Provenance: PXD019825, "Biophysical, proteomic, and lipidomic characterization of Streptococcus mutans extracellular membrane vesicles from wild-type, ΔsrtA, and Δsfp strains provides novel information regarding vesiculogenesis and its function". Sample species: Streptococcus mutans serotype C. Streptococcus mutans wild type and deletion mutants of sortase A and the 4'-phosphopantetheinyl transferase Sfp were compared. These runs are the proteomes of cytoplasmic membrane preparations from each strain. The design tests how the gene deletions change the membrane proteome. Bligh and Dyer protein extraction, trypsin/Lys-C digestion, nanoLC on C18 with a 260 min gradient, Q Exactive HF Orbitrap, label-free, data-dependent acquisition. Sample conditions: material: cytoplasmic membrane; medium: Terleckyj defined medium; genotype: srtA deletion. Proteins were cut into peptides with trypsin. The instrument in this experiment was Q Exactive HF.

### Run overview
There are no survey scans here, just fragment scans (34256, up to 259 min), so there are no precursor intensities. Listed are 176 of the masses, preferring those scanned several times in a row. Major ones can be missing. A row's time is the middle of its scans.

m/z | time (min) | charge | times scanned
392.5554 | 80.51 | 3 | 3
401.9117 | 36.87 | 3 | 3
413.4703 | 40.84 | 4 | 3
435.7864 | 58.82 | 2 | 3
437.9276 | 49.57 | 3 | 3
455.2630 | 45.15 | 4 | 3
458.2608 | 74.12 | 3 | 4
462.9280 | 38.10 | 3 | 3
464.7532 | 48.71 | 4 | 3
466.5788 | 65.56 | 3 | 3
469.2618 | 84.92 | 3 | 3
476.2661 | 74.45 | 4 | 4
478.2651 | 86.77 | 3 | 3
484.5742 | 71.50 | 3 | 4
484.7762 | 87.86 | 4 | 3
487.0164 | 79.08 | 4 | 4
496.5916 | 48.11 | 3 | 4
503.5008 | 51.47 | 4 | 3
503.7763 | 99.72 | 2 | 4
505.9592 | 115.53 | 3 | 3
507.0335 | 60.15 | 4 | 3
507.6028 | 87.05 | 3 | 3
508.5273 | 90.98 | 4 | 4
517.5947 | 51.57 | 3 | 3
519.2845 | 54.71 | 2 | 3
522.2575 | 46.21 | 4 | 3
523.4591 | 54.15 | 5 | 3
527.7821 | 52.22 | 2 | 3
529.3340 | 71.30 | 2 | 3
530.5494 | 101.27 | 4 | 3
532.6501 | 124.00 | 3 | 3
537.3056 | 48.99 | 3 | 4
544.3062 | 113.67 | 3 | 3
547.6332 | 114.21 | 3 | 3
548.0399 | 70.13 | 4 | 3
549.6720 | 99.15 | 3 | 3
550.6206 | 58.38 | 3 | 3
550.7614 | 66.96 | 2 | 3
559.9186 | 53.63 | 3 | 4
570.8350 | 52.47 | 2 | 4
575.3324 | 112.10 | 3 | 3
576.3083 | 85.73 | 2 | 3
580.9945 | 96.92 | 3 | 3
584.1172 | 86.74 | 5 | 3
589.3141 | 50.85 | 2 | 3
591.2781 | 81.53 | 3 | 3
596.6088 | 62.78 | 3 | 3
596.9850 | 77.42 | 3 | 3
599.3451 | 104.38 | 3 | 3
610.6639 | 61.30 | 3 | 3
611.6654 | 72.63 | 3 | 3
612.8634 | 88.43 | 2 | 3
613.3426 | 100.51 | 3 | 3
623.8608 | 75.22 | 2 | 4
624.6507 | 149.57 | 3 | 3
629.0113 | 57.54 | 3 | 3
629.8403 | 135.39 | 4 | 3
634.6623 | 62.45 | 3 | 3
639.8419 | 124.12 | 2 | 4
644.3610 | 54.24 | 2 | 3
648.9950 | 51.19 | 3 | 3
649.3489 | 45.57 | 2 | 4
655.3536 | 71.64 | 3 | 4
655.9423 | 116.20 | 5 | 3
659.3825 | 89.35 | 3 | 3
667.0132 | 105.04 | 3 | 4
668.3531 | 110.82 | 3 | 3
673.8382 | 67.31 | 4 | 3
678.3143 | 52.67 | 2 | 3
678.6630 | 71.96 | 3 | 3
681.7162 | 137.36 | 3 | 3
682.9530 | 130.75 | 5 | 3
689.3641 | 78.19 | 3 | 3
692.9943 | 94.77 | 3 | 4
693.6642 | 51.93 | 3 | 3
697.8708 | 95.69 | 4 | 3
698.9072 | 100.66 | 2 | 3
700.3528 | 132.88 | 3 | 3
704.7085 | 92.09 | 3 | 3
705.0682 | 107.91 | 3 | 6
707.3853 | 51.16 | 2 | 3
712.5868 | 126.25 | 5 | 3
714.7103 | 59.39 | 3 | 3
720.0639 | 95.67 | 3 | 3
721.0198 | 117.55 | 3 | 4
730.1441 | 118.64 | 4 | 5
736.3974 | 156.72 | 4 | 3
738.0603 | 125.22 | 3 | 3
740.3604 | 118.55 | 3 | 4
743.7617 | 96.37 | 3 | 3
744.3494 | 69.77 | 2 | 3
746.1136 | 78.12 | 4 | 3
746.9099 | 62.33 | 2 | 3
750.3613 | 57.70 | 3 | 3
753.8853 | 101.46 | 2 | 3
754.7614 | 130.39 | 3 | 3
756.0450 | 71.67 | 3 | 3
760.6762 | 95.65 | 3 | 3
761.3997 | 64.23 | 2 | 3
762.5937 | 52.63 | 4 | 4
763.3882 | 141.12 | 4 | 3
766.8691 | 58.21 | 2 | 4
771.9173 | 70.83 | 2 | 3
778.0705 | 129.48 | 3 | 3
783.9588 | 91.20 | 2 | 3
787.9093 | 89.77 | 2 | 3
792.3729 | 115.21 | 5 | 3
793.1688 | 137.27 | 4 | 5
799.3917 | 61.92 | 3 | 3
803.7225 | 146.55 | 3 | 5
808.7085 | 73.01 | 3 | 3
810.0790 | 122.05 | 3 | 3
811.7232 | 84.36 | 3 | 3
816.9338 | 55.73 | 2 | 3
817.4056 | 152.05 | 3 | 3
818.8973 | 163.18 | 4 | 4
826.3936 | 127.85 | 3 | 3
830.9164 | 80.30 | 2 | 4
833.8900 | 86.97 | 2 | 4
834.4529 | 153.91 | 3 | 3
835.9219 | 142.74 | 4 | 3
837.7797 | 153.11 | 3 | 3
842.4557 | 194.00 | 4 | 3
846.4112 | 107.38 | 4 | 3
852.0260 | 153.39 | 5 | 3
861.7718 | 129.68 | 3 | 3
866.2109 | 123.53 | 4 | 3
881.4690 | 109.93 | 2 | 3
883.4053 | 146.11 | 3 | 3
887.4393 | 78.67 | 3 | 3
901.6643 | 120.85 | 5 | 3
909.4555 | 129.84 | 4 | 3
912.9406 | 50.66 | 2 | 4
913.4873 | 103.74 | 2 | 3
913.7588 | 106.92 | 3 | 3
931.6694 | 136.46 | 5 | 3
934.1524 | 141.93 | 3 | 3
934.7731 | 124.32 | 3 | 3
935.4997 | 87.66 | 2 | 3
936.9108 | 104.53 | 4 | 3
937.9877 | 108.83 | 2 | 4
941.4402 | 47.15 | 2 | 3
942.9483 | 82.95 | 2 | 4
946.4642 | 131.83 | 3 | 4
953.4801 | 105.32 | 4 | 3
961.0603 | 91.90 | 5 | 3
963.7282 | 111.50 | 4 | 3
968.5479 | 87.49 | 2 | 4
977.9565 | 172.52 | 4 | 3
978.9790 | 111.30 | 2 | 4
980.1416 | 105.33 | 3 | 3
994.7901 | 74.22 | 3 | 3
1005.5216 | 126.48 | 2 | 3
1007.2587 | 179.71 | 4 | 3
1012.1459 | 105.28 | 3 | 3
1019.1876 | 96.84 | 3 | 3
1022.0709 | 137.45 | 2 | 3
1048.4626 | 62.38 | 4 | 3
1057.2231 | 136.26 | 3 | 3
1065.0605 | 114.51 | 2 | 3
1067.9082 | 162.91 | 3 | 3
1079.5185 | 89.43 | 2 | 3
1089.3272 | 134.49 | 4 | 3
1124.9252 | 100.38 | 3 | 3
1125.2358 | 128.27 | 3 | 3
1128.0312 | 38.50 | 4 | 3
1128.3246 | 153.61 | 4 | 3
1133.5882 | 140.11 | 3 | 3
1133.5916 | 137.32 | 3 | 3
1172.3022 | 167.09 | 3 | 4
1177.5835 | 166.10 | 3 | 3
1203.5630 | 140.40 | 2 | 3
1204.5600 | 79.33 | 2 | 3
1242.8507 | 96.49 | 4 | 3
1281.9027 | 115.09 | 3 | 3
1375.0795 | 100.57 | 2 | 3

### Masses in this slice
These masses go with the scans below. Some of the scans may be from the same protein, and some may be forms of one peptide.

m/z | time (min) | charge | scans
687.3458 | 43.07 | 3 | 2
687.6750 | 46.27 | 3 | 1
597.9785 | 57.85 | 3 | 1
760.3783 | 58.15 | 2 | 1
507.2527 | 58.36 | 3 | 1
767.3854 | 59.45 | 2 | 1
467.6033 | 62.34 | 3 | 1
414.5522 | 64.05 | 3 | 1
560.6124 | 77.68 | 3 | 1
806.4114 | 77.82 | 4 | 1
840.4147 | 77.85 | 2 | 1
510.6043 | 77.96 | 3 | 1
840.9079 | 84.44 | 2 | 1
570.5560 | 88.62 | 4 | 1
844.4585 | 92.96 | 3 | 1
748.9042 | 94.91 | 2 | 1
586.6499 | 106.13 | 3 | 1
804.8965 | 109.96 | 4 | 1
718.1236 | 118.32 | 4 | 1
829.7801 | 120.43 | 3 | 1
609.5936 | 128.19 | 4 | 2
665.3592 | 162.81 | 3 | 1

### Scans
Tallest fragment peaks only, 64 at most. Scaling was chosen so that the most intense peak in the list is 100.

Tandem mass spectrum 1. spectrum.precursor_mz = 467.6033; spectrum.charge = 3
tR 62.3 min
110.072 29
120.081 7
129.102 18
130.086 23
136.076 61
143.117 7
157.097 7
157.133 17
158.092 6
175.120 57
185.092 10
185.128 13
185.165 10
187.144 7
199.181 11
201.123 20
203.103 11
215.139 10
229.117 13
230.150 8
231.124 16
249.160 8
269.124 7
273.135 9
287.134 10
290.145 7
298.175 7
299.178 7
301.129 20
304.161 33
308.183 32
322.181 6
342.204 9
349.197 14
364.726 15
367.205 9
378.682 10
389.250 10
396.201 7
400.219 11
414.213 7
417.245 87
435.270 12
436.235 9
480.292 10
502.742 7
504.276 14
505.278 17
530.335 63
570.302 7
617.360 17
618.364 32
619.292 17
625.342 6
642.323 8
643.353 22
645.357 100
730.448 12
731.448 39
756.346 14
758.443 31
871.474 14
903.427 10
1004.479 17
Top candidate: TKHYLLDILER, 98%
Identified fragments:
110.072 29 imm H
120.081 7 unassigned
129.102 18 unassigned
130.086 23 unassigned
136.076 61 imm Y
143.117 7 unassigned
157.097 7 unassigned
157.133 17 unassigned
158.092 6 y(1)-NH3
175.120 57 y(1)
185.092 10 unassigned
185.128 13 unassigned
185.165 10 unassigned
187.144 7 unassigned
199.181 11 unassigned
201.123 20 int. LD-CO
203.103 11 unassigned
215.139 10 unassigned
229.117 13 int. LD
230.150 8 b(2)
231.124 16 unassigned
249.160 8 unassigned
269.124 7 unassigned
273.135 9 int. HY-CO
287.134 10 y(2)-NH3
290.145 7 unassigned
298.175 7 unassigned
299.178 7 unassigned
301.129 20 int. HY
304.161 33 y(2)
308.183 32 unassigned
322.181 6 b(5)++
342.204 9 int. LLD
349.197 14 b(3)-H2O
364.726 15 unassigned
367.205 9 b(3)
378.682 10 unassigned
389.250 10 unassigned
396.201 7 unassigned
400.219 11 y(3)-NH3
414.213 7 int. HYL
417.245 87 y(3)
435.270 12 unassigned
436.235 9 b(7)++
480.292 10 unassigned
502.742 7 unassigned
504.276 14 unassigned
505.278 17 unassigned
530.335 63 y(4)
570.302 7 unassigned
617.360 17 unassigned
618.364 32 unassigned
619.292 17 unassigned
625.342 6 b(5)-H2O
642.323 8 unassigned
643.353 22 b(5)
645.357 100 y(5)
730.448 12 unassigned
731.448 39 unassigned
756.346 14 unassigned
758.443 31 y(6)
871.474 14 b(7)
903.427 10 unassigned
1004.479 17 unassigned
Probably mixed in: TTLLDTLR, 2+, precursor 466.77. Ions: 203.103: b(2), 389.250: y(3), 504.276: y(4), 617.360: y(5), 730.448: y(6)

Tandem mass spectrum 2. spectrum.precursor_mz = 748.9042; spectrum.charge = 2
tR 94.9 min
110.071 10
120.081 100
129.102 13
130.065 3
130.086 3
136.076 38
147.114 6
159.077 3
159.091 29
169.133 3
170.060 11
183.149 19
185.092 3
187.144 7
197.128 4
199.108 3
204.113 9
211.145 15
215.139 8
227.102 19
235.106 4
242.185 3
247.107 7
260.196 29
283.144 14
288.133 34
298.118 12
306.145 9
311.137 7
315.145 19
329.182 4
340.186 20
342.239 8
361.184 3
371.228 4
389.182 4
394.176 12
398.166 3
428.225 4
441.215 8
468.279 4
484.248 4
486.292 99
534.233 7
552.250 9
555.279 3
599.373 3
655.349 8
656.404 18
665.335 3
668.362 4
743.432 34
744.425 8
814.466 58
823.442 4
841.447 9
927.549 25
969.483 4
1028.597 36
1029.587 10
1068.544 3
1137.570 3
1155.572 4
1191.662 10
Top candidate: ASFYTIASGLPELK, 99%
Identified fragments:
110.071 10 unassigned
120.081 100 imm F
129.102 13 y(1)-H2O
130.065 3 unassigned
130.086 3 y(1)-NH3
136.076 38 imm Y
147.114 6 y(1)
159.077 3 b(2)
159.091 29 unassigned
169.133 3 unassigned
170.060 11 unassigned
183.149 19 int. LP-CO
185.092 3 unassigned
187.144 7 int. TI-CO
197.128 4 int. TI-H2O
199.108 3 int. PE-CO
204.113 9 unassigned
211.145 15 int. LP
215.139 8 int. TI
227.102 19 int. PE
235.106 4 int. SF
242.185 3 y(2)-H2O
247.107 7 unassigned
260.196 29 y(2)
283.144 14 int. FY-CO
288.133 34 b(3)-H2O
298.118 12 unassigned
306.145 9 b(3)
311.137 7 int. FY
315.145 19 unassigned
329.182 4 int. IASG
340.186 20 int. LPE
342.239 8 unassigned
361.184 3 unassigned
371.228 4 y(3)-H2O
389.182 4 unassigned
394.176 12 unassigned
398.166 3 unassigned
428.225 4 unassigned
441.215 8 unassigned
468.279 4 y(4)-H2O
484.248 4 unassigned
486.292 99 y(4)
534.233 7 unassigned
552.250 9 b(5)-H2O
555.279 3 unassigned
599.373 3 y(5)
655.349 8 unassigned
656.404 18 y(6)
665.335 3 b(6)-H2O
668.362 4 unassigned
743.432 34 y(7)
744.425 8 unassigned
814.466 58 y(8)
823.442 4 unassigned
841.447 9 unassigned
927.549 25 y(9)
969.483 4 unassigned
1028.597 36 y(10)
1029.587 10 unassigned
1068.544 3 unassigned
1137.570 3 unassigned
1155.572 4 unassigned
1191.662 10 y(11)

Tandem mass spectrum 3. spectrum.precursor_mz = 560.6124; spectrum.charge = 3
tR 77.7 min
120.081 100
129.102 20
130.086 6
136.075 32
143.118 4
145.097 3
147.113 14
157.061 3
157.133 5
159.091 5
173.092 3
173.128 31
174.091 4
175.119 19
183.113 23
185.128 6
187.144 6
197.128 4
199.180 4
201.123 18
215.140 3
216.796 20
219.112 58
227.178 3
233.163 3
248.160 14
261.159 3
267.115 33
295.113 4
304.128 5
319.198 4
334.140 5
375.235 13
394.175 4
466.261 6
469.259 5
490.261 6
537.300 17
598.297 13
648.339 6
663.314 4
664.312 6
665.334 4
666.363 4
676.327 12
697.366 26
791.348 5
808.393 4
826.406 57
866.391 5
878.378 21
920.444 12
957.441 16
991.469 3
Top candidate: SLGNGIFLSDDADTVR, 99%
Identified fragments:
120.081 100 imm F
129.102 20 unassigned
130.086 6 unassigned
136.075 32 unassigned
143.118 4 unassigned
145.097 3 unassigned
147.113 14 unassigned
157.061 3 unassigned
157.133 5 unassigned
159.091 5 unassigned
173.092 3 unassigned
173.128 31 a(2)
174.091 4 unassigned
175.119 19 y(1)
183.113 23 b(2)-H2O
185.128 6 unassigned
187.144 6 unassigned
197.128 4 unassigned
199.180 4 unassigned
201.123 18 b(2)
215.140 3 unassigned
216.796 20 unassigned
219.112 58 unassigned
227.178 3 unassigned
233.163 3 unassigned
248.160 14 unassigned
261.159 3 unassigned
267.115 33 unassigned
295.113 4 unassigned
304.128 5 unassigned
319.198 4 unassigned
334.140 5 unassigned
375.235 13 y(3)
394.175 4 unassigned
466.261 6 unassigned
469.259 5 unassigned
490.261 6 y(4)
537.300 17 unassigned
598.297 13 unassigned
648.339 6 unassigned
663.314 4 unassigned
664.312 6 unassigned
665.334 4 unassigned
666.363 4 unassigned
676.327 12 y(6)
697.366 26 unassigned
791.348 5 y(7)
808.393 4 unassigned
826.406 57 unassigned
866.391 5 unassigned
878.378 21 y(8)
920.444 12 unassigned
957.441 16 unassigned
991.469 3 y(9)

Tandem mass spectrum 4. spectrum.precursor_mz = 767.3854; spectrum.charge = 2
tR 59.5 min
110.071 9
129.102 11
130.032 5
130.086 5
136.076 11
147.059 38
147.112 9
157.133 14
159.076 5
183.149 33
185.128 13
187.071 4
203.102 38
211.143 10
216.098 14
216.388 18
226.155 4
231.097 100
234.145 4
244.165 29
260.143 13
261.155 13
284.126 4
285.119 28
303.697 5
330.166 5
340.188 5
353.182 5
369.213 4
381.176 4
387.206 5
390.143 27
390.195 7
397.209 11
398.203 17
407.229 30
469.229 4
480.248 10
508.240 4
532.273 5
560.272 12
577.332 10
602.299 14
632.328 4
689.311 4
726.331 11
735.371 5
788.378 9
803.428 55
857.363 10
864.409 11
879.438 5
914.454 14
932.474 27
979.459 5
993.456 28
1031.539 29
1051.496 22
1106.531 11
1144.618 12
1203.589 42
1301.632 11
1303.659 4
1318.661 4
Top candidate: TNC(+71.04)LVEPEGIYPK, 90%
Identified fragments:
110.071 9 unassigned
129.102 11 y(1)-H2O
130.032 5 unassigned
130.086 5 y(1)-NH3
136.076 11 imm Y
147.059 38 unassigned
147.112 9 y(1)
157.133 14 unassigned
159.076 5 unassigned
183.149 33 unassigned
185.128 13 unassigned
187.071 4 unassigned
203.102 38 unassigned
211.143 10 unassigned
216.098 14 b(2)
216.388 18 unassigned
226.155 4 y(2)-H2O
231.097 100 unassigned
234.145 4 unassigned
244.165 29 y(2)
260.143 13 unassigned
261.155 13 unassigned
284.126 4 int. PEG
285.119 28 unassigned
303.697 5 unassigned
330.166 5 unassigned
340.188 5 unassigned
353.182 5 unassigned
369.213 4 unassigned
381.176 4 unassigned
387.206 5 int. C(+71.04)LV
390.143 27 b(3)
390.195 7 y(3)-NH3
397.209 11 int. PEGI
398.203 17 unassigned
407.229 30 y(3)
469.229 4 unassigned
480.248 10 unassigned
508.240 4 unassigned
532.273 5 unassigned
560.272 12 int. PEGIY
577.332 10 y(5)
602.299 14 b(5)
632.328 4 unassigned
689.311 4 unassigned
726.331 11 unassigned
735.371 5 unassigned
788.378 9 unassigned
803.428 55 y(7)
857.363 10 unassigned
864.409 11 unassigned
879.438 5 unassigned
914.454 14 y(8)-H2O
932.474 27 y(8)
979.459 5 unassigned
993.456 28 unassigned
1031.539 29 y(9)
1051.496 22 unassigned
1106.531 11 unassigned
1144.618 12 y(10)
1203.589 42 unassigned
1301.632 11 y(11)-NH3
1303.659 4 unassigned
1318.661 4 y(11)

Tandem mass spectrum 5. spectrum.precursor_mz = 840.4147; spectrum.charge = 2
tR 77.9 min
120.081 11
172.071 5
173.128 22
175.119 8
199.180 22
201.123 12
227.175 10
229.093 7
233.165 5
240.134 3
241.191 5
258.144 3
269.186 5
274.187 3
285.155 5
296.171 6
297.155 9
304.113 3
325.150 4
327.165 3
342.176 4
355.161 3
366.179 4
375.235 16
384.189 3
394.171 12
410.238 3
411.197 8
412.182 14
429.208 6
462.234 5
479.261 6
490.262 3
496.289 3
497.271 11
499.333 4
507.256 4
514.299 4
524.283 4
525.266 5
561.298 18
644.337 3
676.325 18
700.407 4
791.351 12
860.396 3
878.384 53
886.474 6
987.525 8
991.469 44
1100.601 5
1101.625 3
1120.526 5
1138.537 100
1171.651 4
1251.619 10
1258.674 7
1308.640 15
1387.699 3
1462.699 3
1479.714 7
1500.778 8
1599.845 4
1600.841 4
The same neutral mass as scan 3, in a different charge state and at about the same time. Recurring here: scan 3's b(2), y(1), y(3), y(4), y(6), y(7), y(8) and y(9).
Top candidate: SLGNGIFLSDDADTVR, 99%
Identified fragments:
120.081 11 imm F
172.071 5 int. GN
173.128 22 a(2)
175.119 8 y(1)
199.180 22 unassigned
201.123 12 b(2)
227.175 10 unassigned
229.093 7 int. GNG
233.165 5 unassigned
240.134 3 b(3)-H2O
241.191 5 unassigned
258.144 3 b(3)
269.186 5 unassigned
274.187 3 y(2)
285.155 5 int. LGN
296.171 6 unassigned
297.155 9 unassigned
304.113 3 unassigned
325.150 4 unassigned
327.165 3 unassigned
342.176 4 int. LGNG
355.161 3 b(4)-NH3
366.179 4 unassigned
375.235 16 y(3)
384.189 3 unassigned
394.171 12 unassigned
410.238 3 unassigned
411.197 8 b(5)-H2O
412.182 14 b(5)-NH3
429.208 6 b(5)
462.234 5 unassigned
479.261 6 unassigned
490.262 3 y(4)
496.289 3 unassigned
497.271 11 unassigned
499.333 4 unassigned
507.256 4 unassigned
514.299 4 unassigned
524.283 4 b(6)-H2O
525.266 5 b(6)-NH3
561.298 18 y(5)
644.337 3 unassigned
676.325 18 y(6)
700.407 4 unassigned
791.351 12 y(7)
860.396 3 unassigned
878.384 53 y(8)
886.474 6 unassigned
987.525 8 unassigned
991.469 44 y(9)
1100.601 5 unassigned
1101.625 3 unassigned
1120.526 5 y(10)-H2O
1138.537 100 y(10)
1171.651 4 unassigned
1251.619 10 y(11)
1258.674 7 unassigned
1308.640 15 y(12)
1387.699 3 unassigned
1462.699 3 unassigned
1479.714 7 y(14)
1500.778 8 unassigned
1599.845 4 unassigned
1600.841 4 unassigned
Probably mixed in: IIFSTDLQVNQSALTGESNPVRK, 3+, precursor 839.78. Ions: 227.175: b(2), 499.333: y(4), 700.407: y(6), 886.474: y(8), 987.525: y(9), 1100.601: y(10), 1258.674: y(12), 1500.778: y(14), 1599.845: y(15)

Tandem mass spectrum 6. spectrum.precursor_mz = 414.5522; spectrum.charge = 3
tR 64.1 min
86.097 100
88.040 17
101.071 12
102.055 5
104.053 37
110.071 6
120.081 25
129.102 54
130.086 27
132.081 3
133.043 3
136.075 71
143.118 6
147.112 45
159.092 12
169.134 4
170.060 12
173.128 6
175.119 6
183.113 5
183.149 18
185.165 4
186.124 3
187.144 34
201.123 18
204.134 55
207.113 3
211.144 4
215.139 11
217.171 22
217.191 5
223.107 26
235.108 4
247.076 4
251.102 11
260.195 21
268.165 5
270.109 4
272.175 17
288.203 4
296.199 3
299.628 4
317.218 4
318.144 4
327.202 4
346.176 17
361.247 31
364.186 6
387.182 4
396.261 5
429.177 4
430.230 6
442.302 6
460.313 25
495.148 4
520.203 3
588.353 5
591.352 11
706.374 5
Top candidate: LSYATDMVTLK, 99%
Identified fragments:
86.097 100 imm L/I
88.040 17 imm D
101.071 12 unassigned
102.055 5 unassigned
104.053 37 imm M
110.071 6 unassigned
120.081 25 unassigned
129.102 54 y(1)-H2O
130.086 27 y(1)-NH3
132.081 3 unassigned
133.043 3 unassigned
136.075 71 imm Y
143.118 6 unassigned
147.112 45 y(1)
159.092 12 unassigned
169.134 4 unassigned
170.060 12 unassigned
173.128 6 a(2)
175.119 6 unassigned
183.113 5 b(2)-H2O
183.149 18 unassigned
185.165 4 unassigned
186.124 3 unassigned
187.144 34 int. TL-CO
201.123 18 b(2)
204.134 55 unassigned
207.113 3 int. YA-CO
211.144 4 unassigned
215.139 11 int. TL
217.171 22 unassigned
217.191 5 unassigned
223.107 26 int. SY-CO
235.108 4 int. YA
247.076 4 int. DM
251.102 11 int. SY
260.195 21 y(2)
268.165 5 unassigned
270.109 4 unassigned
272.175 17 unassigned
288.203 4 unassigned
296.199 3 unassigned
299.628 4 unassigned
317.218 4 unassigned
318.144 4 unassigned
327.202 4 unassigned
346.176 17 b(3)-H2O
361.247 31 y(3)
364.186 6 b(3)
387.182 4 unassigned
396.261 5 unassigned
429.177 4 unassigned
430.230 6 unassigned
442.302 6 y(4)-H2O
460.313 25 y(4)
495.148 4 unassigned
520.203 3 unassigned
588.353 5 unassigned
591.352 11 y(5)
706.374 5 y(6)

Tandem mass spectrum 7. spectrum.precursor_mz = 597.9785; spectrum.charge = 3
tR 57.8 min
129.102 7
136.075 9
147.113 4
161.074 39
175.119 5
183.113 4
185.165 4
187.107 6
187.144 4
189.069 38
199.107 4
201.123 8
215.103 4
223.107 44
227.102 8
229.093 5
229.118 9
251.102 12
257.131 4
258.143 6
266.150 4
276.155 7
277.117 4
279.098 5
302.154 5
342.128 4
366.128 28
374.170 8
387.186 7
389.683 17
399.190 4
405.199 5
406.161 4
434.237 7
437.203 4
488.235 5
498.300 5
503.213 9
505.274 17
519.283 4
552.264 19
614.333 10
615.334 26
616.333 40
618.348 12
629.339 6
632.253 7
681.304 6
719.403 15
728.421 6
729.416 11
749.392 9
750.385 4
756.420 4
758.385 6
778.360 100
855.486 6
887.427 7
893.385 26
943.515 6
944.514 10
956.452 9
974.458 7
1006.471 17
Top candidate: RVLEMEESVTLATSAR, 90%
Identified fragments:
129.102 7 unassigned
136.075 9 unassigned
147.113 4 unassigned
161.074 39 unassigned
175.119 5 y(1)
183.113 4 unassigned
185.165 4 unassigned
187.107 6 unassigned
187.144 4 unassigned
189.069 38 unassigned
199.107 4 unassigned
201.123 8 unassigned
215.103 4 unassigned
223.107 44 unassigned
227.102 8 unassigned
229.093 5 unassigned
229.118 9 unassigned
251.102 12 unassigned
257.131 4 unassigned
258.143 6 unassigned
266.150 4 unassigned
276.155 7 unassigned
277.117 4 unassigned
279.098 5 unassigned
302.154 5 unassigned
342.128 4 unassigned
366.128 28 unassigned
374.170 8 unassigned
387.186 7 unassigned
389.683 17 unassigned
399.190 4 unassigned
405.199 5 unassigned
406.161 4 unassigned
434.237 7 y(4)
437.203 4 unassigned
488.235 5 unassigned
498.300 5 b(4)
503.213 9 unassigned
505.274 17 y(5)
519.283 4 unassigned
552.264 19 unassigned
614.333 10 unassigned
615.334 26 unassigned
616.333 40 unassigned
618.348 12 y(6)
629.339 6 b(5)
632.253 7 unassigned
681.304 6 unassigned
719.403 15 y(7)
728.421 6 unassigned
729.416 11 unassigned
749.392 9 unassigned
750.385 4 unassigned
756.420 4 unassigned
758.385 6 b(6)
778.360 100 unassigned
855.486 6 unassigned
887.427 7 b(7)
893.385 26 unassigned
943.515 6 unassigned
944.514 10 unassigned
956.452 9 b(8)-H2O
974.458 7 b(8)
1006.471 17 unassigned

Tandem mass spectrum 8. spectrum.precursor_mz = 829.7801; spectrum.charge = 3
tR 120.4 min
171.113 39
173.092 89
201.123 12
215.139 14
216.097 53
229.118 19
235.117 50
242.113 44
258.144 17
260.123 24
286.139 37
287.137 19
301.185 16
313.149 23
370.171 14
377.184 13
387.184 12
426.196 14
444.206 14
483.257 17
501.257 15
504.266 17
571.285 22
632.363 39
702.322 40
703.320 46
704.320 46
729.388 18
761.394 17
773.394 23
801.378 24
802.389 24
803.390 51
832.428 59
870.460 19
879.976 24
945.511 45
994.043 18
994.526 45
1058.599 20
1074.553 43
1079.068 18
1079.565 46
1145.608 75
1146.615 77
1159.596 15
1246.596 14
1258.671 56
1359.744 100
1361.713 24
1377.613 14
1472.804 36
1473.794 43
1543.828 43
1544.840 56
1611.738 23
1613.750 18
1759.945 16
Top candidate: TASAGLDLSQALTLAEIAEKVEEK, 99%
Identified fragments:
171.113 39 int. GL
173.092 89 b(2)
201.123 12 int. LS
215.139 14 int. LT
216.097 53 int. SQ
229.118 19 int. LD
235.117 50 unassigned
242.113 44 b(3)-H2O
258.144 17 y(2)-H2O
260.123 24 b(3)
286.139 37 int. GLD
287.137 19 unassigned
301.185 16 unassigned
313.149 23 b(4)-H2O
370.171 14 b(5)-H2O
377.184 13 unassigned
387.184 12 y(3)-H2O
426.196 14 unassigned
444.206 14 int. DLSQ
483.257 17 b(6)-H2O
501.257 15 b(6)
504.266 17 y(4)
571.285 22 unassigned
632.363 39 y(5)
702.322 40 unassigned
703.320 46 unassigned
704.320 46 unassigned
729.388 18 b(8)
761.394 17 y(6)
773.394 23 unassigned
801.378 24 unassigned
802.389 24 unassigned
803.390 51 unassigned
832.428 59 y(7)
870.460 19 unassigned
879.976 24 y(16)++
945.511 45 y(8)
994.043 18 y(18)++
994.526 45 unassigned
1058.599 20 unassigned
1074.553 43 y(9)
1079.068 18 y(20)++
1079.565 46 unassigned
1145.608 75 y(10)
1146.615 77 y(10) isotope
1159.596 15 unassigned
1246.596 14 unassigned
1258.671 56 y(11)
1359.744 100 y(12)
1361.713 24 unassigned
1377.613 14 unassigned
1472.804 36 y(13)
1473.794 43 unassigned
1543.828 43 y(14)
1544.840 56 y(14) isotope
1611.738 23 unassigned
1613.750 18 unassigned
1759.945 16 unassigned

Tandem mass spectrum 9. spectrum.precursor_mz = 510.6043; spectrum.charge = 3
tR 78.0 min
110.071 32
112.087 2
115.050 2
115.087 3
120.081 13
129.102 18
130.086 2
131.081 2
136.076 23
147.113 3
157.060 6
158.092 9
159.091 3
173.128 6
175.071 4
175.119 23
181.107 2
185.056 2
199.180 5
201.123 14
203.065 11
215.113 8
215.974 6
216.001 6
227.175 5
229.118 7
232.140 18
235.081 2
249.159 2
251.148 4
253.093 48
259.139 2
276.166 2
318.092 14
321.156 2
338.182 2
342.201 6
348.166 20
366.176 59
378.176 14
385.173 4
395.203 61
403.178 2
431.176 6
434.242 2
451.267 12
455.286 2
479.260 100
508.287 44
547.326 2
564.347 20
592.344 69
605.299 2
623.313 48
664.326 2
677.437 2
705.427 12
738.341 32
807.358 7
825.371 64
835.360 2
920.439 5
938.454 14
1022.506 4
Top candidate: HDILILSDDIYGR, 99%
Identified fragments:
110.071 32 imm H
112.087 2 imm R-NH3
115.050 2 unassigned
115.087 3 unassigned
120.081 13 unassigned
129.102 18 unassigned
130.086 2 unassigned
131.081 2 unassigned
136.076 23 imm Y
147.113 3 unassigned
157.060 6 unassigned
158.092 9 y(1)-NH3
159.091 3 unassigned
173.128 6 int. LS-CO
175.071 4 int. SD-CO
175.119 23 y(1)
181.107 2 unassigned
185.056 2 int. SD-H2O
199.180 5 int. IL-CO
201.123 14 int. LS
203.065 11 int. SD
215.113 8 y(2)-NH3
215.974 6 unassigned
216.001 6 unassigned
227.175 5 int. IL
229.118 7 int. DI
232.140 18 y(2)
235.081 2 b(2)-H2O
249.159 2 unassigned
251.148 4 unassigned
253.093 48 b(2)
259.139 2 unassigned
276.166 2 unassigned
318.092 14 int. SDD
321.156 2 unassigned
338.182 2 a(3)
342.201 6 int. DIL
348.166 20 b(3)-H2O
366.176 59 b(3)
378.176 14 y(3)-NH3
385.173 4 unassigned
395.203 61 y(3)
403.178 2 unassigned
431.176 6 int. LSDD
434.242 2 unassigned
451.267 12 a(4)
455.286 2 int. DILI
479.260 100 b(4)
508.287 44 y(4)
547.326 2 unassigned
564.347 20 a(5)
592.344 69 b(5)
605.299 2 y(5)-H2O
623.313 48 y(5)
664.326 2 unassigned
677.437 2 a(6)
705.427 12 b(6)
738.341 32 y(6)
807.358 7 y(7)-H2O
825.371 64 y(7)
835.360 2 unassigned
920.439 5 y(8)-H2O
938.454 14 y(8)
1022.506 4 b(9)

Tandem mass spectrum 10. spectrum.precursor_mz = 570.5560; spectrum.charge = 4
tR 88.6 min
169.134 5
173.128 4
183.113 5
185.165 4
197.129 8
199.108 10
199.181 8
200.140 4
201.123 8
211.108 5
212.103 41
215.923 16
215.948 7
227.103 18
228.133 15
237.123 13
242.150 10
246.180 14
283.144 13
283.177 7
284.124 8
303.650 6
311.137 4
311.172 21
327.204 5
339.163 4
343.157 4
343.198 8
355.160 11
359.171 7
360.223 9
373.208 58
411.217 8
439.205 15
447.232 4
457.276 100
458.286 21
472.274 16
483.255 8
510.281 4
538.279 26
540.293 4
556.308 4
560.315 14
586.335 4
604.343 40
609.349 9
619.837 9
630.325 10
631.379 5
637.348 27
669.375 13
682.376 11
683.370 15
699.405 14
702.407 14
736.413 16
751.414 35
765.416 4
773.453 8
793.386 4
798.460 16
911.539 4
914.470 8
Top candidate: VPGFHVVKPEGAFYFFPNVK, 99%
Identified fragments:
169.134 5 a(2)
173.128 4 unassigned
183.113 5 unassigned
185.165 4 unassigned
197.129 8 b(2)
199.108 10 unassigned
199.181 8 unassigned
200.140 4 unassigned
201.123 8 unassigned
211.108 5 unassigned
212.103 41 unassigned
215.923 16 unassigned
215.948 7 unassigned
227.103 18 unassigned
228.133 15 unassigned
237.123 13 unassigned
242.150 10 unassigned
246.180 14 y(2)
283.144 13 unassigned
283.177 7 unassigned
284.124 8 int. PEG
303.650 6 unassigned
311.137 4 unassigned
311.172 21 int. PNV
327.204 5 unassigned
339.163 4 unassigned
343.157 4 unassigned
343.198 8 y(3)-NH3
355.160 11 int. PEGA
359.171 7 int. FPN
360.223 9 y(3)
373.208 58 unassigned
411.217 8 unassigned
439.205 15 int. PGFH
447.232 4 unassigned
457.276 100 y(4)
458.286 21 unassigned
472.274 16 b(9)-H2O++
483.255 8 unassigned
510.281 4 a(5)
538.279 26 b(5)
540.293 4 unassigned
556.308 4 unassigned
560.315 14 unassigned
586.335 4 unassigned
604.343 40 y(5)
609.349 9 a(6)
619.837 9 unassigned
630.325 10 unassigned
631.379 5 unassigned
637.348 27 b(6)
669.375 13 unassigned
682.376 11 unassigned
683.370 15 b(13)++
699.405 14 unassigned
702.407 14 unassigned
736.413 16 b(7)
751.414 35 y(6)
765.416 4 unassigned
773.453 8 unassigned
793.386 4 unassigned
798.460 16 unassigned
911.539 4 unassigned
914.470 8 y(7)

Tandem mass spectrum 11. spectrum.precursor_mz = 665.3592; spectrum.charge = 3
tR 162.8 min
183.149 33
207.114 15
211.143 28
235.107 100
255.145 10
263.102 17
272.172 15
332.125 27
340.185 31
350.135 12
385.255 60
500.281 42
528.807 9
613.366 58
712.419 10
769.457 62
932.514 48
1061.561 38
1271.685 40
Top candidate: DFSFLLPIEYGVLDLPR, 99%
Identified fragments:
183.149 33 int. LP-CO
207.114 15 unassigned
211.143 28 int. LP
235.107 100 a(2)
255.145 10 y(2)-NH3
263.102 17 b(2)
272.172 15 y(2)
332.125 27 b(3)-H2O
340.185 31 int. PIE
350.135 12 b(3)
385.255 60 y(3)
500.281 42 y(4)
528.807 9 unassigned
613.366 58 y(5)
712.419 10 unassigned
769.457 62 y(7)
932.514 48 y(8)
1061.561 38 y(9)
1271.685 40 unassigned

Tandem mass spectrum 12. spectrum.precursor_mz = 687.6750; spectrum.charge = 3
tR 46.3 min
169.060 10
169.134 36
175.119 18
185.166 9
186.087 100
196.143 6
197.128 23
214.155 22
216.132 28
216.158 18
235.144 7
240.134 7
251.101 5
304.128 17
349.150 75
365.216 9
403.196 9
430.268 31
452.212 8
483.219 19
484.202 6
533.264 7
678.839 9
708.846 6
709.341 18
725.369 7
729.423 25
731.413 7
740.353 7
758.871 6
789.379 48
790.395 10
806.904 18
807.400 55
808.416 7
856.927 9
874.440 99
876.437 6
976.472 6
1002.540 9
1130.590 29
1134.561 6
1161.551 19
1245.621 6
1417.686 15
Top candidate: ANYVPVGN(+0.98)DQKPMIEQTR, 95%
Identified fragments:
169.060 10 b(2)-NH3
169.134 36 int. VP-CO
175.119 18 y(1)
185.166 9 unassigned
186.087 100 b(2)
196.143 6 unassigned
197.128 23 int. VP
214.155 22 unassigned
216.132 28 unassigned
216.158 18 unassigned
235.144 7 unassigned
240.134 7 unassigned
251.101 5 unassigned
304.128 17 unassigned
349.150 75 b(3)
365.216 9 unassigned
403.196 9 unassigned
430.268 31 unassigned
452.212 8 unassigned
483.219 19 unassigned
484.202 6 int. PVGN(+0.98)D
533.264 7 y(4)
678.839 9 unassigned
708.846 6 unassigned
709.341 18 y(12)++
725.369 7 unassigned
729.423 25 unassigned
731.413 7 unassigned
740.353 7 unassigned
758.871 6 y(13)++
789.379 48 unassigned
790.395 10 unassigned
806.904 18 unassigned
807.400 55 y(14)++
808.416 7 unassigned
856.927 9 y(15)++
874.440 99 y(7)
876.437 6 unassigned
976.472 6 unassigned
1002.540 9 y(8)
1130.590 29 y(9)
1134.561 6 unassigned
1161.551 19 unassigned
1245.621 6 y(10)
1417.686 15 y(12)

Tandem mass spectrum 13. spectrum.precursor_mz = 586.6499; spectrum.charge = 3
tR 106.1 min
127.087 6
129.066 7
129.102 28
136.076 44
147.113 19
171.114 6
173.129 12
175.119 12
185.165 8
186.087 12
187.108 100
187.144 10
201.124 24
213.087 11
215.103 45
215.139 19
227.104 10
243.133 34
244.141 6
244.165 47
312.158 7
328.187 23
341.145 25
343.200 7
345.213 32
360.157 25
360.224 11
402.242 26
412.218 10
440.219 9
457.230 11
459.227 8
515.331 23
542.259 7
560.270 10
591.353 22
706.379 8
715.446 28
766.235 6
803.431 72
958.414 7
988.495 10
Top candidate: DVLELSLGQPDFVTPK, 99%
Identified fragments:
127.087 6 unassigned
129.066 7 unassigned
129.102 28 y(1)-H2O
136.076 44 unassigned
147.113 19 y(1)
171.114 6 int. LG
173.129 12 int. LS-CO
175.119 12 unassigned
185.165 8 unassigned
186.087 12 int. GQ
187.108 100 a(2)
187.144 10 unassigned
201.124 24 int. LS
213.087 11 int. PD
215.103 45 b(2)
215.139 19 int. LE-CO
227.104 10 unassigned
243.133 34 int. LE
244.141 6 unassigned
244.165 47 y(2)
312.158 7 unassigned
328.187 23 b(3)
341.145 25 int. QPD
343.200 7 unassigned
345.213 32 y(3)
360.157 25 int. PDF
360.224 11 unassigned
402.242 26 unassigned
412.218 10 unassigned
440.219 9 unassigned
457.230 11 b(4)
459.227 8 int. PDFV
515.331 23 unassigned
542.259 7 unassigned
560.270 10 int. PDFVT
591.353 22 y(5)
706.379 8 y(6)
715.446 28 unassigned
766.235 6 unassigned
803.431 72 y(7)
958.414 7 unassigned
988.495 10 unassigned

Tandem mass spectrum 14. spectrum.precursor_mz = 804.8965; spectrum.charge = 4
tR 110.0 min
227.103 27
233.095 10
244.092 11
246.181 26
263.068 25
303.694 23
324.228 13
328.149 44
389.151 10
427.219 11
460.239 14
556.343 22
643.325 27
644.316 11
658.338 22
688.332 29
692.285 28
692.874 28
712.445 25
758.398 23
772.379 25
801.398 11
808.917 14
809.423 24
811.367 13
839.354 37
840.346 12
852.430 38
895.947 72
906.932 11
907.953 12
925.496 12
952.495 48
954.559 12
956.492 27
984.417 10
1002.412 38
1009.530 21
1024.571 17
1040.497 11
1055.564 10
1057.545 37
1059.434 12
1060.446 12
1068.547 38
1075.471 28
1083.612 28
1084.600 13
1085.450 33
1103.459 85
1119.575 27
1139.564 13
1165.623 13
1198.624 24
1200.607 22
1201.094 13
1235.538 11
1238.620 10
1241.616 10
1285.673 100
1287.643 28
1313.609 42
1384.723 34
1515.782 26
Top candidate: unidentified

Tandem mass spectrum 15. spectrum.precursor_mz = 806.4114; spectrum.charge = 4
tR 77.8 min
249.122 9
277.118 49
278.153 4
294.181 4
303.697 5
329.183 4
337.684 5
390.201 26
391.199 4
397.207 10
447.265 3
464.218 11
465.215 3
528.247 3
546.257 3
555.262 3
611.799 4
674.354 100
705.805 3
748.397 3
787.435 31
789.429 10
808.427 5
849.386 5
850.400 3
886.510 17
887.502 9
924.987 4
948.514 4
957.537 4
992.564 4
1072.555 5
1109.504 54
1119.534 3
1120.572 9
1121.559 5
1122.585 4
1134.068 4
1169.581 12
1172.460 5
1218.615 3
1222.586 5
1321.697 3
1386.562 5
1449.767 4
Top candidate: M(+15.99)IVLNSPSNPTGM(+15.99)IYSKKELEAIGNWAVK, 60%
Identified fragments:
249.122 9 unassigned
277.118 49 unassigned
278.153 4 unassigned
294.181 4 unassigned
303.697 5 unassigned
329.183 4 unassigned
337.684 5 y(6)++
390.201 26 unassigned
391.199 4 unassigned
397.207 10 unassigned
447.265 3 unassigned
464.218 11 unassigned
465.215 3 unassigned
528.247 3 unassigned
546.257 3 unassigned
555.262 3 unassigned
611.799 4 unassigned
674.354 100 b(6)
705.805 3 unassigned
748.397 3 unassigned
787.435 31 y(7)
789.429 10 unassigned
808.427 5 unassigned
849.386 5 unassigned
850.400 3 unassigned
886.510 17 unassigned
887.502 9 unassigned
924.987 4 unassigned
948.514 4 unassigned
957.537 4 unassigned
992.564 4 unassigned
1072.555 5 unassigned
1109.504 54 unassigned
1119.534 3 unassigned
1120.572 9 unassigned
1121.559 5 unassigned
1122.585 4 unassigned
1134.068 4 unassigned
1169.581 12 unassigned
1172.460 5 unassigned
1218.615 3 b(22)++
1222.586 5 unassigned
1321.697 3 unassigned
1386.562 5 unassigned
1449.767 4 unassigned
Probably mixed in: LSQVKDHLAQTVEKAEASTNDAVIPLGEMK, 4+, precursor 806.42. Ions: 278.153: y(2), 329.183: b(3), 464.218: y(4), 808.427: b(7), 886.510: y(8), 1449.767: b(13)

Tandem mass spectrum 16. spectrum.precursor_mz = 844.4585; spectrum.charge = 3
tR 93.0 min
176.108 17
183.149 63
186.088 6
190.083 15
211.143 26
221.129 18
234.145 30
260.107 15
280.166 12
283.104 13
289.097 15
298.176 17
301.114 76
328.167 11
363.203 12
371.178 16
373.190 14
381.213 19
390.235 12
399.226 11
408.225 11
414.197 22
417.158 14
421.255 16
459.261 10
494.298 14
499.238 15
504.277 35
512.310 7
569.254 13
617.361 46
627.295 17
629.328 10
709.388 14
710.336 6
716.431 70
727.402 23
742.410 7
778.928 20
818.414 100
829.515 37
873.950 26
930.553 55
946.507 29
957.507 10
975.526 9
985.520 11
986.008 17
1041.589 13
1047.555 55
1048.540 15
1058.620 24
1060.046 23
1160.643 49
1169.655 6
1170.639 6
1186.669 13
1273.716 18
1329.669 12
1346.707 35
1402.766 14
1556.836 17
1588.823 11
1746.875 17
Top candidate: FTPISTISQPIC(+57.02)QQTIVINGVSK, 99%
Identified fragments:
176.108 17 unassigned
183.149 63 unassigned
186.088 6 unassigned
190.083 15 unassigned
211.143 26 unassigned
221.129 18 a(2)
234.145 30 y(2)
260.107 15 unassigned
280.166 12 int. PIS-H2O
283.104 13 unassigned
289.097 15 unassigned
298.176 17 int. PIS
301.114 76 unassigned
328.167 11 b(3)-H2O
363.203 12 unassigned
371.178 16 int. PIC(+57.02)
373.190 14 unassigned
381.213 19 unassigned
390.235 12 y(4)
399.226 11 int. TPIS
408.225 11 unassigned
414.197 22 unassigned
417.158 14 int. C(+57.02)QQ
421.255 16 unassigned
459.261 10 b(4)
494.298 14 unassigned
499.238 15 unassigned
504.277 35 y(5)
512.310 7 int. PISTI
569.254 13 unassigned
617.361 46 y(6)
627.295 17 int. PIC(+57.02)QQ
629.328 10 b(6)-H2O
709.388 14 unassigned
710.336 6 unassigned
716.431 70 y(7)
727.402 23 unassigned
742.410 7 b(7)-H2O
778.928 20 y(14)++
818.414 100 unassigned
829.515 37 y(8)
873.950 26 unassigned
930.553 55 y(9)
946.507 29 unassigned
957.507 10 b(9)-H2O
975.526 9 unassigned
985.520 11 unassigned
986.008 17 unassigned
1041.589 13 y(10)-NH3
1047.555 55 unassigned
1048.540 15 unassigned
1058.620 24 y(10)
1060.046 23 unassigned
1160.643 49 unassigned
1169.655 6 y(11)-NH3
1170.639 6 unassigned
1186.669 13 y(11)
1273.716 18 unassigned
1329.669 12 unassigned
1346.707 35 y(12)
1402.766 14 unassigned
1556.836 17 y(14)
1588.823 11 unassigned
1746.875 17 unassigned
Probably mixed in: DGQIMQIGTGEEILTKPANDFVR, 3+, precursor 844.76. Ions: 301.114: b(3), 414.197: b(4), 421.255: y(3), 818.414: y(7), 946.507: y(8), 1047.555: y(9), 1160.643: y(10), 1402.766: y(12), 1588.823: y(14)

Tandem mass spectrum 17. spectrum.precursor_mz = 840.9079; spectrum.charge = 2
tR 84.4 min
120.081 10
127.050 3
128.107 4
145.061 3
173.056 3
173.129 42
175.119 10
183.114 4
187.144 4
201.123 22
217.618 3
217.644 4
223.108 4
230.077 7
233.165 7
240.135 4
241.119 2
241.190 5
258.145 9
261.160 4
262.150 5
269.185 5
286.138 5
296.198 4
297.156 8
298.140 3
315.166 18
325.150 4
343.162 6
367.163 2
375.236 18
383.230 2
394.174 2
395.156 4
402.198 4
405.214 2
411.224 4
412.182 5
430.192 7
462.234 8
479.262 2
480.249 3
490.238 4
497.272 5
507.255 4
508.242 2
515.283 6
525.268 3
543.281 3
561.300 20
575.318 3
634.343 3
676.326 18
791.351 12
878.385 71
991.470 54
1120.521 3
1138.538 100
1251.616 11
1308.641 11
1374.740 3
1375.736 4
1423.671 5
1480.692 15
Relative to scan 3, this peptide measures about 0.99 Da heavier. The peaks in common include scan 3's b(2), y(1), y(3), y(6), y(7), y(8) and y(9).
Top candidate: SLGN(+0.98)GIFLSDDADTVR, 99%
Identified fragments:
120.081 10 imm F
127.050 3 unassigned
128.107 4 unassigned
145.061 3 int. GN(+0.98)-CO
173.056 3 int. GN(+0.98)
173.129 42 a(2)
175.119 10 y(1)
183.114 4 b(2)-H2O
187.144 4 unassigned
201.123 22 b(2)
217.618 3 unassigned
217.644 4 unassigned
223.108 4 unassigned
230.077 7 int. GN(+0.98)G
233.165 7 int. IF-CO
240.135 4 b(3)-H2O
241.119 2 unassigned
241.190 5 unassigned
258.145 9 b(3)
261.160 4 int. IF
262.150 5 unassigned
269.185 5 unassigned
286.138 5 int. LGN(+0.98)
296.198 4 unassigned
297.156 8 unassigned
298.140 3 unassigned
315.166 18 unassigned
325.150 4 unassigned
343.162 6 int. LGN(+0.98)G
367.163 2 unassigned
375.236 18 y(3)
383.230 2 unassigned
394.174 2 unassigned
395.156 4 unassigned
402.198 4 a(5)
405.214 2 unassigned
411.224 4 unassigned
412.182 5 b(5)-H2O
430.192 7 b(5)
462.234 8 unassigned
479.262 2 unassigned
480.249 3 unassigned
490.238 4 unassigned
497.272 5 unassigned
507.255 4 unassigned
508.242 2 unassigned
515.283 6 a(6)
525.268 3 b(6)-H2O
543.281 3 b(6)
561.300 20 y(5)
575.318 3 unassigned
634.343 3 unassigned
676.326 18 y(6)
791.351 12 y(7)
878.385 71 y(8)
991.470 54 y(9)
1120.521 3 b(11)
1138.538 100 y(10)
1251.616 11 y(11)
1308.641 11 y(12)
1374.740 3 unassigned
1375.736 4 unassigned
1423.671 5 y(13)
1480.692 15 y(14)

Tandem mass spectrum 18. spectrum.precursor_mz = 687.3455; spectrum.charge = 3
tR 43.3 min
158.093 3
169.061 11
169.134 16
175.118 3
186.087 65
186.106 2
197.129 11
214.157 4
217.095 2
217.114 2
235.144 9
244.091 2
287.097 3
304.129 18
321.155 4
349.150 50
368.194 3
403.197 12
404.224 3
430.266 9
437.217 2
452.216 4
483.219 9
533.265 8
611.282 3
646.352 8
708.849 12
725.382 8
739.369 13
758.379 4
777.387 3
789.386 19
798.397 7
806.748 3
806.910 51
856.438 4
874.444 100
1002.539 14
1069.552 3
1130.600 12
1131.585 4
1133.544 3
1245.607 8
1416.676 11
Against scan 12, this peptide measures about 0.99 Da lighter. Recurring here: scan 12's b(2), b(3), y(1), y(4), y(7), y(8), y(9) and y(10). Shifted by that mass, divided by the ion's charge: that scan's y(12) to 1416.676, y(12)++ to 708.849, y(13)++ to 758.379, y(14)++ to 806.910, y(15)++ to 856.438.
Top candidate: ANYVPVGNDQKPMIEQTR, 99%
Identified fragments:
158.093 3 a(2)
169.061 11 b(2)-NH3
169.134 16 int. VP-CO
175.118 3 y(1)
186.087 65 b(2)
186.106 2 unassigned
197.129 11 int. VP
214.157 4 unassigned
217.095 2 unassigned
217.114 2 unassigned
235.144 9 unassigned
244.091 2 int. DQ
287.097 3 int. GND
304.129 18 unassigned
321.155 4 a(3)
349.150 50 b(3)
368.194 3 int. PVGN
403.197 12 unassigned
404.224 3 y(3)
430.266 9 unassigned
437.217 2 unassigned
452.216 4 unassigned
483.219 9 int. PVGND
533.265 8 y(4)
611.282 3 int. PVGNDQ
646.352 8 y(5)
708.849 12 y(12)++
725.382 8 unassigned
739.369 13 unassigned
758.379 4 y(13)++
777.387 3 y(6)
789.386 19 unassigned
798.397 7 y(14)-NH3++
806.748 3 unassigned
806.910 51 y(14)++
856.438 4 y(15)++
874.444 100 y(7)
1002.539 14 y(8)
1069.552 3 unassigned
1130.600 12 y(9)
1131.585 4 unassigned
1133.544 3 unassigned
1245.607 8 y(10)
1416.676 11 y(12)

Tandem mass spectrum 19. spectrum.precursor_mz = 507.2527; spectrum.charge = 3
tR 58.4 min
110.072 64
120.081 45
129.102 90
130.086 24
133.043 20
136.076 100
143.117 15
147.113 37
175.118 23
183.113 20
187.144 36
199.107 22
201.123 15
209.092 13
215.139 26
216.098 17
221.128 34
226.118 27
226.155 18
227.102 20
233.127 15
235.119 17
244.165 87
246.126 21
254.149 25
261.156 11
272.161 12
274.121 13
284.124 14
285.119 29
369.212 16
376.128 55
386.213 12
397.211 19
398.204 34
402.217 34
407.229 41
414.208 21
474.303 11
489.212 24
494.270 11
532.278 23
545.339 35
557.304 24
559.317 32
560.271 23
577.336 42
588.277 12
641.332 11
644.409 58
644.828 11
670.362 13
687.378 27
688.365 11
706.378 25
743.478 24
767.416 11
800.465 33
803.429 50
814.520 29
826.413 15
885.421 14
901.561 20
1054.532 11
Compared with scan 4, this peptide measures about 14.02 Da lighter. Shared peaks include scan 4's b(2), y(1), y(2), y(3), y(5) and y(7). Moved by the same mass: scan 4's b(3) to 376.128, b(5) to 588.277.
Top candidate: TNC(+57.02)LVEPEGIYPK, 99%
Identified fragments:
110.072 64 unassigned
120.081 45 unassigned
129.102 90 y(1)-H2O
130.086 24 y(1)-NH3
133.043 20 imm C(cam)
136.076 100 imm Y
143.117 15 unassigned
147.113 37 y(1)
175.118 23 unassigned
183.113 20 unassigned
187.144 36 unassigned
199.107 22 unassigned
201.123 15 unassigned
209.092 13 unassigned
215.139 26 unassigned
216.098 17 b(2)
221.128 34 unassigned
226.118 27 unassigned
226.155 18 y(2)-H2O
227.102 20 unassigned
233.127 15 unassigned
235.119 17 unassigned
244.165 87 y(2)
246.126 21 unassigned
254.149 25 unassigned
261.156 11 unassigned
272.161 12 unassigned
274.121 13 unassigned
284.124 14 int. PEG
285.119 29 unassigned
369.212 16 unassigned
376.128 55 b(3)
386.213 12 unassigned
397.211 19 unassigned
398.204 34 unassigned
402.217 34 y(7)++
407.229 41 y(3)
414.208 21 unassigned
474.303 11 unassigned
489.212 24 b(4)
494.270 11 unassigned
532.278 23 unassigned
545.339 35 unassigned
557.304 24 unassigned
559.317 32 unassigned
560.271 23 int. PEGIY
577.336 42 y(5)
588.277 12 b(5)
641.332 11 unassigned
644.409 58 unassigned
644.828 11 unassigned
670.362 13 unassigned
687.378 27 unassigned
688.365 11 y(6)-H2O
706.378 25 y(6)
743.478 24 unassigned
767.416 11 unassigned
800.465 33 unassigned
803.429 50 y(7)
814.520 29 unassigned
826.413 15 unassigned
885.421 14 unassigned
901.561 20 unassigned
1054.532 11 unassigned
Probably mixed in: LSAVVASVLR, 2+, precursor 507.82. Ions: 175.118: y(1), 201.123: b(2), 272.161: b(3), 474.303: y(4), 545.339: y(5), 644.409: y(6), 743.478: y(7)

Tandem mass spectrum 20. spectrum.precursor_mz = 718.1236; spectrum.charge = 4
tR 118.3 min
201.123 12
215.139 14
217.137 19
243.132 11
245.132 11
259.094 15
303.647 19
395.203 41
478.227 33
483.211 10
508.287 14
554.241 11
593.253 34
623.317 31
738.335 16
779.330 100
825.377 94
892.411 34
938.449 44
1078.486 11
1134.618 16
Relative to scan 9, the neutral mass is about 1339.67 Da heavier. Recurring here: scan 9's y(3), y(4), y(5), y(6), y(7) and y(8).
Top candidate: EELEAIGNWAVKHDILILSDDIYGR, 90%
Identified fragments:
201.123 12 int. LS
215.139 14 int. EL-CO
217.137 19 unassigned
243.132 11 int. EL
245.132 11 unassigned
259.094 15 b(2)
303.647 19 y(5)-NH3++
395.203 41 y(3)
478.227 33 unassigned
483.211 10 b(4)-H2O
508.287 14 y(4)
554.241 11 b(5)-H2O
593.253 34 unassigned
623.317 31 y(5)
738.335 16 y(6)
779.330 100 unassigned
825.377 94 y(7)
892.411 34 unassigned
938.449 44 y(8)
1078.486 11 unassigned
1134.618 16 unassigned

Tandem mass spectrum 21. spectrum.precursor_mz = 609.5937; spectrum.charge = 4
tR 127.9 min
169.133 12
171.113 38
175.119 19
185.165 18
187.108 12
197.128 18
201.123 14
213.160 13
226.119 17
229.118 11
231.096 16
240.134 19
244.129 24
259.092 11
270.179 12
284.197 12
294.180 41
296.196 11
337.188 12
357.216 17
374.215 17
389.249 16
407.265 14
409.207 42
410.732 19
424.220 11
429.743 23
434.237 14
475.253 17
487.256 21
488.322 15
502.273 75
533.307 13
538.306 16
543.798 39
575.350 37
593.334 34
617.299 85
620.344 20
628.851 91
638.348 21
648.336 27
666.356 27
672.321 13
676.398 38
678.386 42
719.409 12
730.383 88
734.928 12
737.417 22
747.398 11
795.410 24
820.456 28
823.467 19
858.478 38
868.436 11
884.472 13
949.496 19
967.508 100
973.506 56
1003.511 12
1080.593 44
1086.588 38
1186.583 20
Top candidate: no confident match

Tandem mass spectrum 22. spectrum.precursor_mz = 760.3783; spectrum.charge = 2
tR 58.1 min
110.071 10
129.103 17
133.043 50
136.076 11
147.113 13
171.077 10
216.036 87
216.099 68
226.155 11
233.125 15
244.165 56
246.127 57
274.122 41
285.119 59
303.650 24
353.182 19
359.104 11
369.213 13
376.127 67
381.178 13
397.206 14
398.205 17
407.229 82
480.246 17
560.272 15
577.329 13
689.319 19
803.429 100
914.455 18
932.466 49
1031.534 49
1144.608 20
The same neutral mass as scan 19, at another charge and at about the same time. The peaks in common include scan 19's b(2), b(3), y(1), y(2), y(3), y(5) and y(7).
Top candidate: TNC(+57.02)LVEPEGIYPK, 99%
Identified fragments:
110.071 10 unassigned
129.103 17 y(1)-H2O
133.043 50 imm C(cam)
136.076 11 imm Y
147.113 13 y(1)
171.077 10 unassigned
216.036 87 unassigned
216.099 68 b(2)
226.155 11 y(2)-H2O
233.125 15 unassigned
244.165 56 y(2)
246.127 57 int. C(+57.02)L-CO
274.122 41 int. C(+57.02)L
285.119 59 unassigned
303.650 24 unassigned
353.182 19 unassigned
359.104 11 b(3)-NH3
369.213 13 unassigned
376.127 67 b(3)
381.178 13 unassigned
397.206 14 int. PEGI
398.205 17 unassigned
407.229 82 y(3)
480.246 17 unassigned
560.272 15 int. PEGIY
577.329 13 y(5)
689.319 19 unassigned
803.429 100 y(7)
914.455 18 y(8)-H2O
932.466 49 y(8)
1031.534 49 y(9)
1144.608 20 y(10)

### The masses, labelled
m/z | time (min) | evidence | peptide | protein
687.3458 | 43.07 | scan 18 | ANYVPVGNDQKPMIEQTR | trpS
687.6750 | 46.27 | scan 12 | ANYVPVGN(+0.98)DQKPMIEQTR | trpS
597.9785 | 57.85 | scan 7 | RVLEMEESVTLATSAR | aspB
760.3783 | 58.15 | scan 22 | TNC(+57.02)LVEPEGIYPK | trpS
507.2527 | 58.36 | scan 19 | TNC(+57.02)LVEPEGIYPK | trpS
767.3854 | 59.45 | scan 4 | TNC(+71.04)LVEPEGIYPK | trpS
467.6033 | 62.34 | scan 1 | TKHYLLDILER | trpS
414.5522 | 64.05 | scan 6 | LSYATDMVTLK | aspB
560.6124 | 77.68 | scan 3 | SLGNGIFLSDDADTVR | trpS
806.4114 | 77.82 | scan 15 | M(+15.99)IVLNSPSNPTGM(+15.99)IYSKKELEAIGNWAVK (uncertain) | aspB, if the peptide is right
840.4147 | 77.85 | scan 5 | SLGNGIFLSDDADTVR | trpS
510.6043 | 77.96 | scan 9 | HDILILSDDIYGR | aspB
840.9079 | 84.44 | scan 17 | SLGN(+0.98)GIFLSDDADTVR | trpS
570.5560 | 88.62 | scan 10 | VPGFHVVKPEGAFYFFPNVK | aspB
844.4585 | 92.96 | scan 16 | FTPISTISQPIC(+57.02)QQTIVINGVSK | aspB
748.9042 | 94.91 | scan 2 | ASFYTIASGLPELK | aspB
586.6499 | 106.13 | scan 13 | DVLELSLGQPDFVTPK | aspB
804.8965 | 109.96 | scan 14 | unassigned | -
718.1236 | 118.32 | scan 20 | EELEAIGNWAVKHDILILSDDIYGR | a variant or close relative of aspB
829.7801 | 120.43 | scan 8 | TASAGLDLSQALTLAEIAEKVEEK | truB
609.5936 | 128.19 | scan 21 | unassigned | -
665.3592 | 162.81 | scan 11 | DFSFLLPIEYGVLDLPR | truB

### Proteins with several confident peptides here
- Scans 1, 3, 4, 5, 12, 17, 18, 19 and 22: 4 peptides of Tryptophan--tRNA ligase (trpS, Q8DRR1). These scans cover residues 146-163, 175-187, 206-221 and 280-290 of its 340 residues.
- Scans 2, 6, 7, 9, 10, 13, 16 and 20: 8 peptides of Asparagine--oxo-acid transaminase (aspB, Q8DTM1) or of its close relatives. Scan 15 may belong here too.
- Scans 8 and 11: 2 peptides of tRNA pseudouridine synthase B (truB, Q8DU15). These scans cover residues 201-241 of its 293 residues.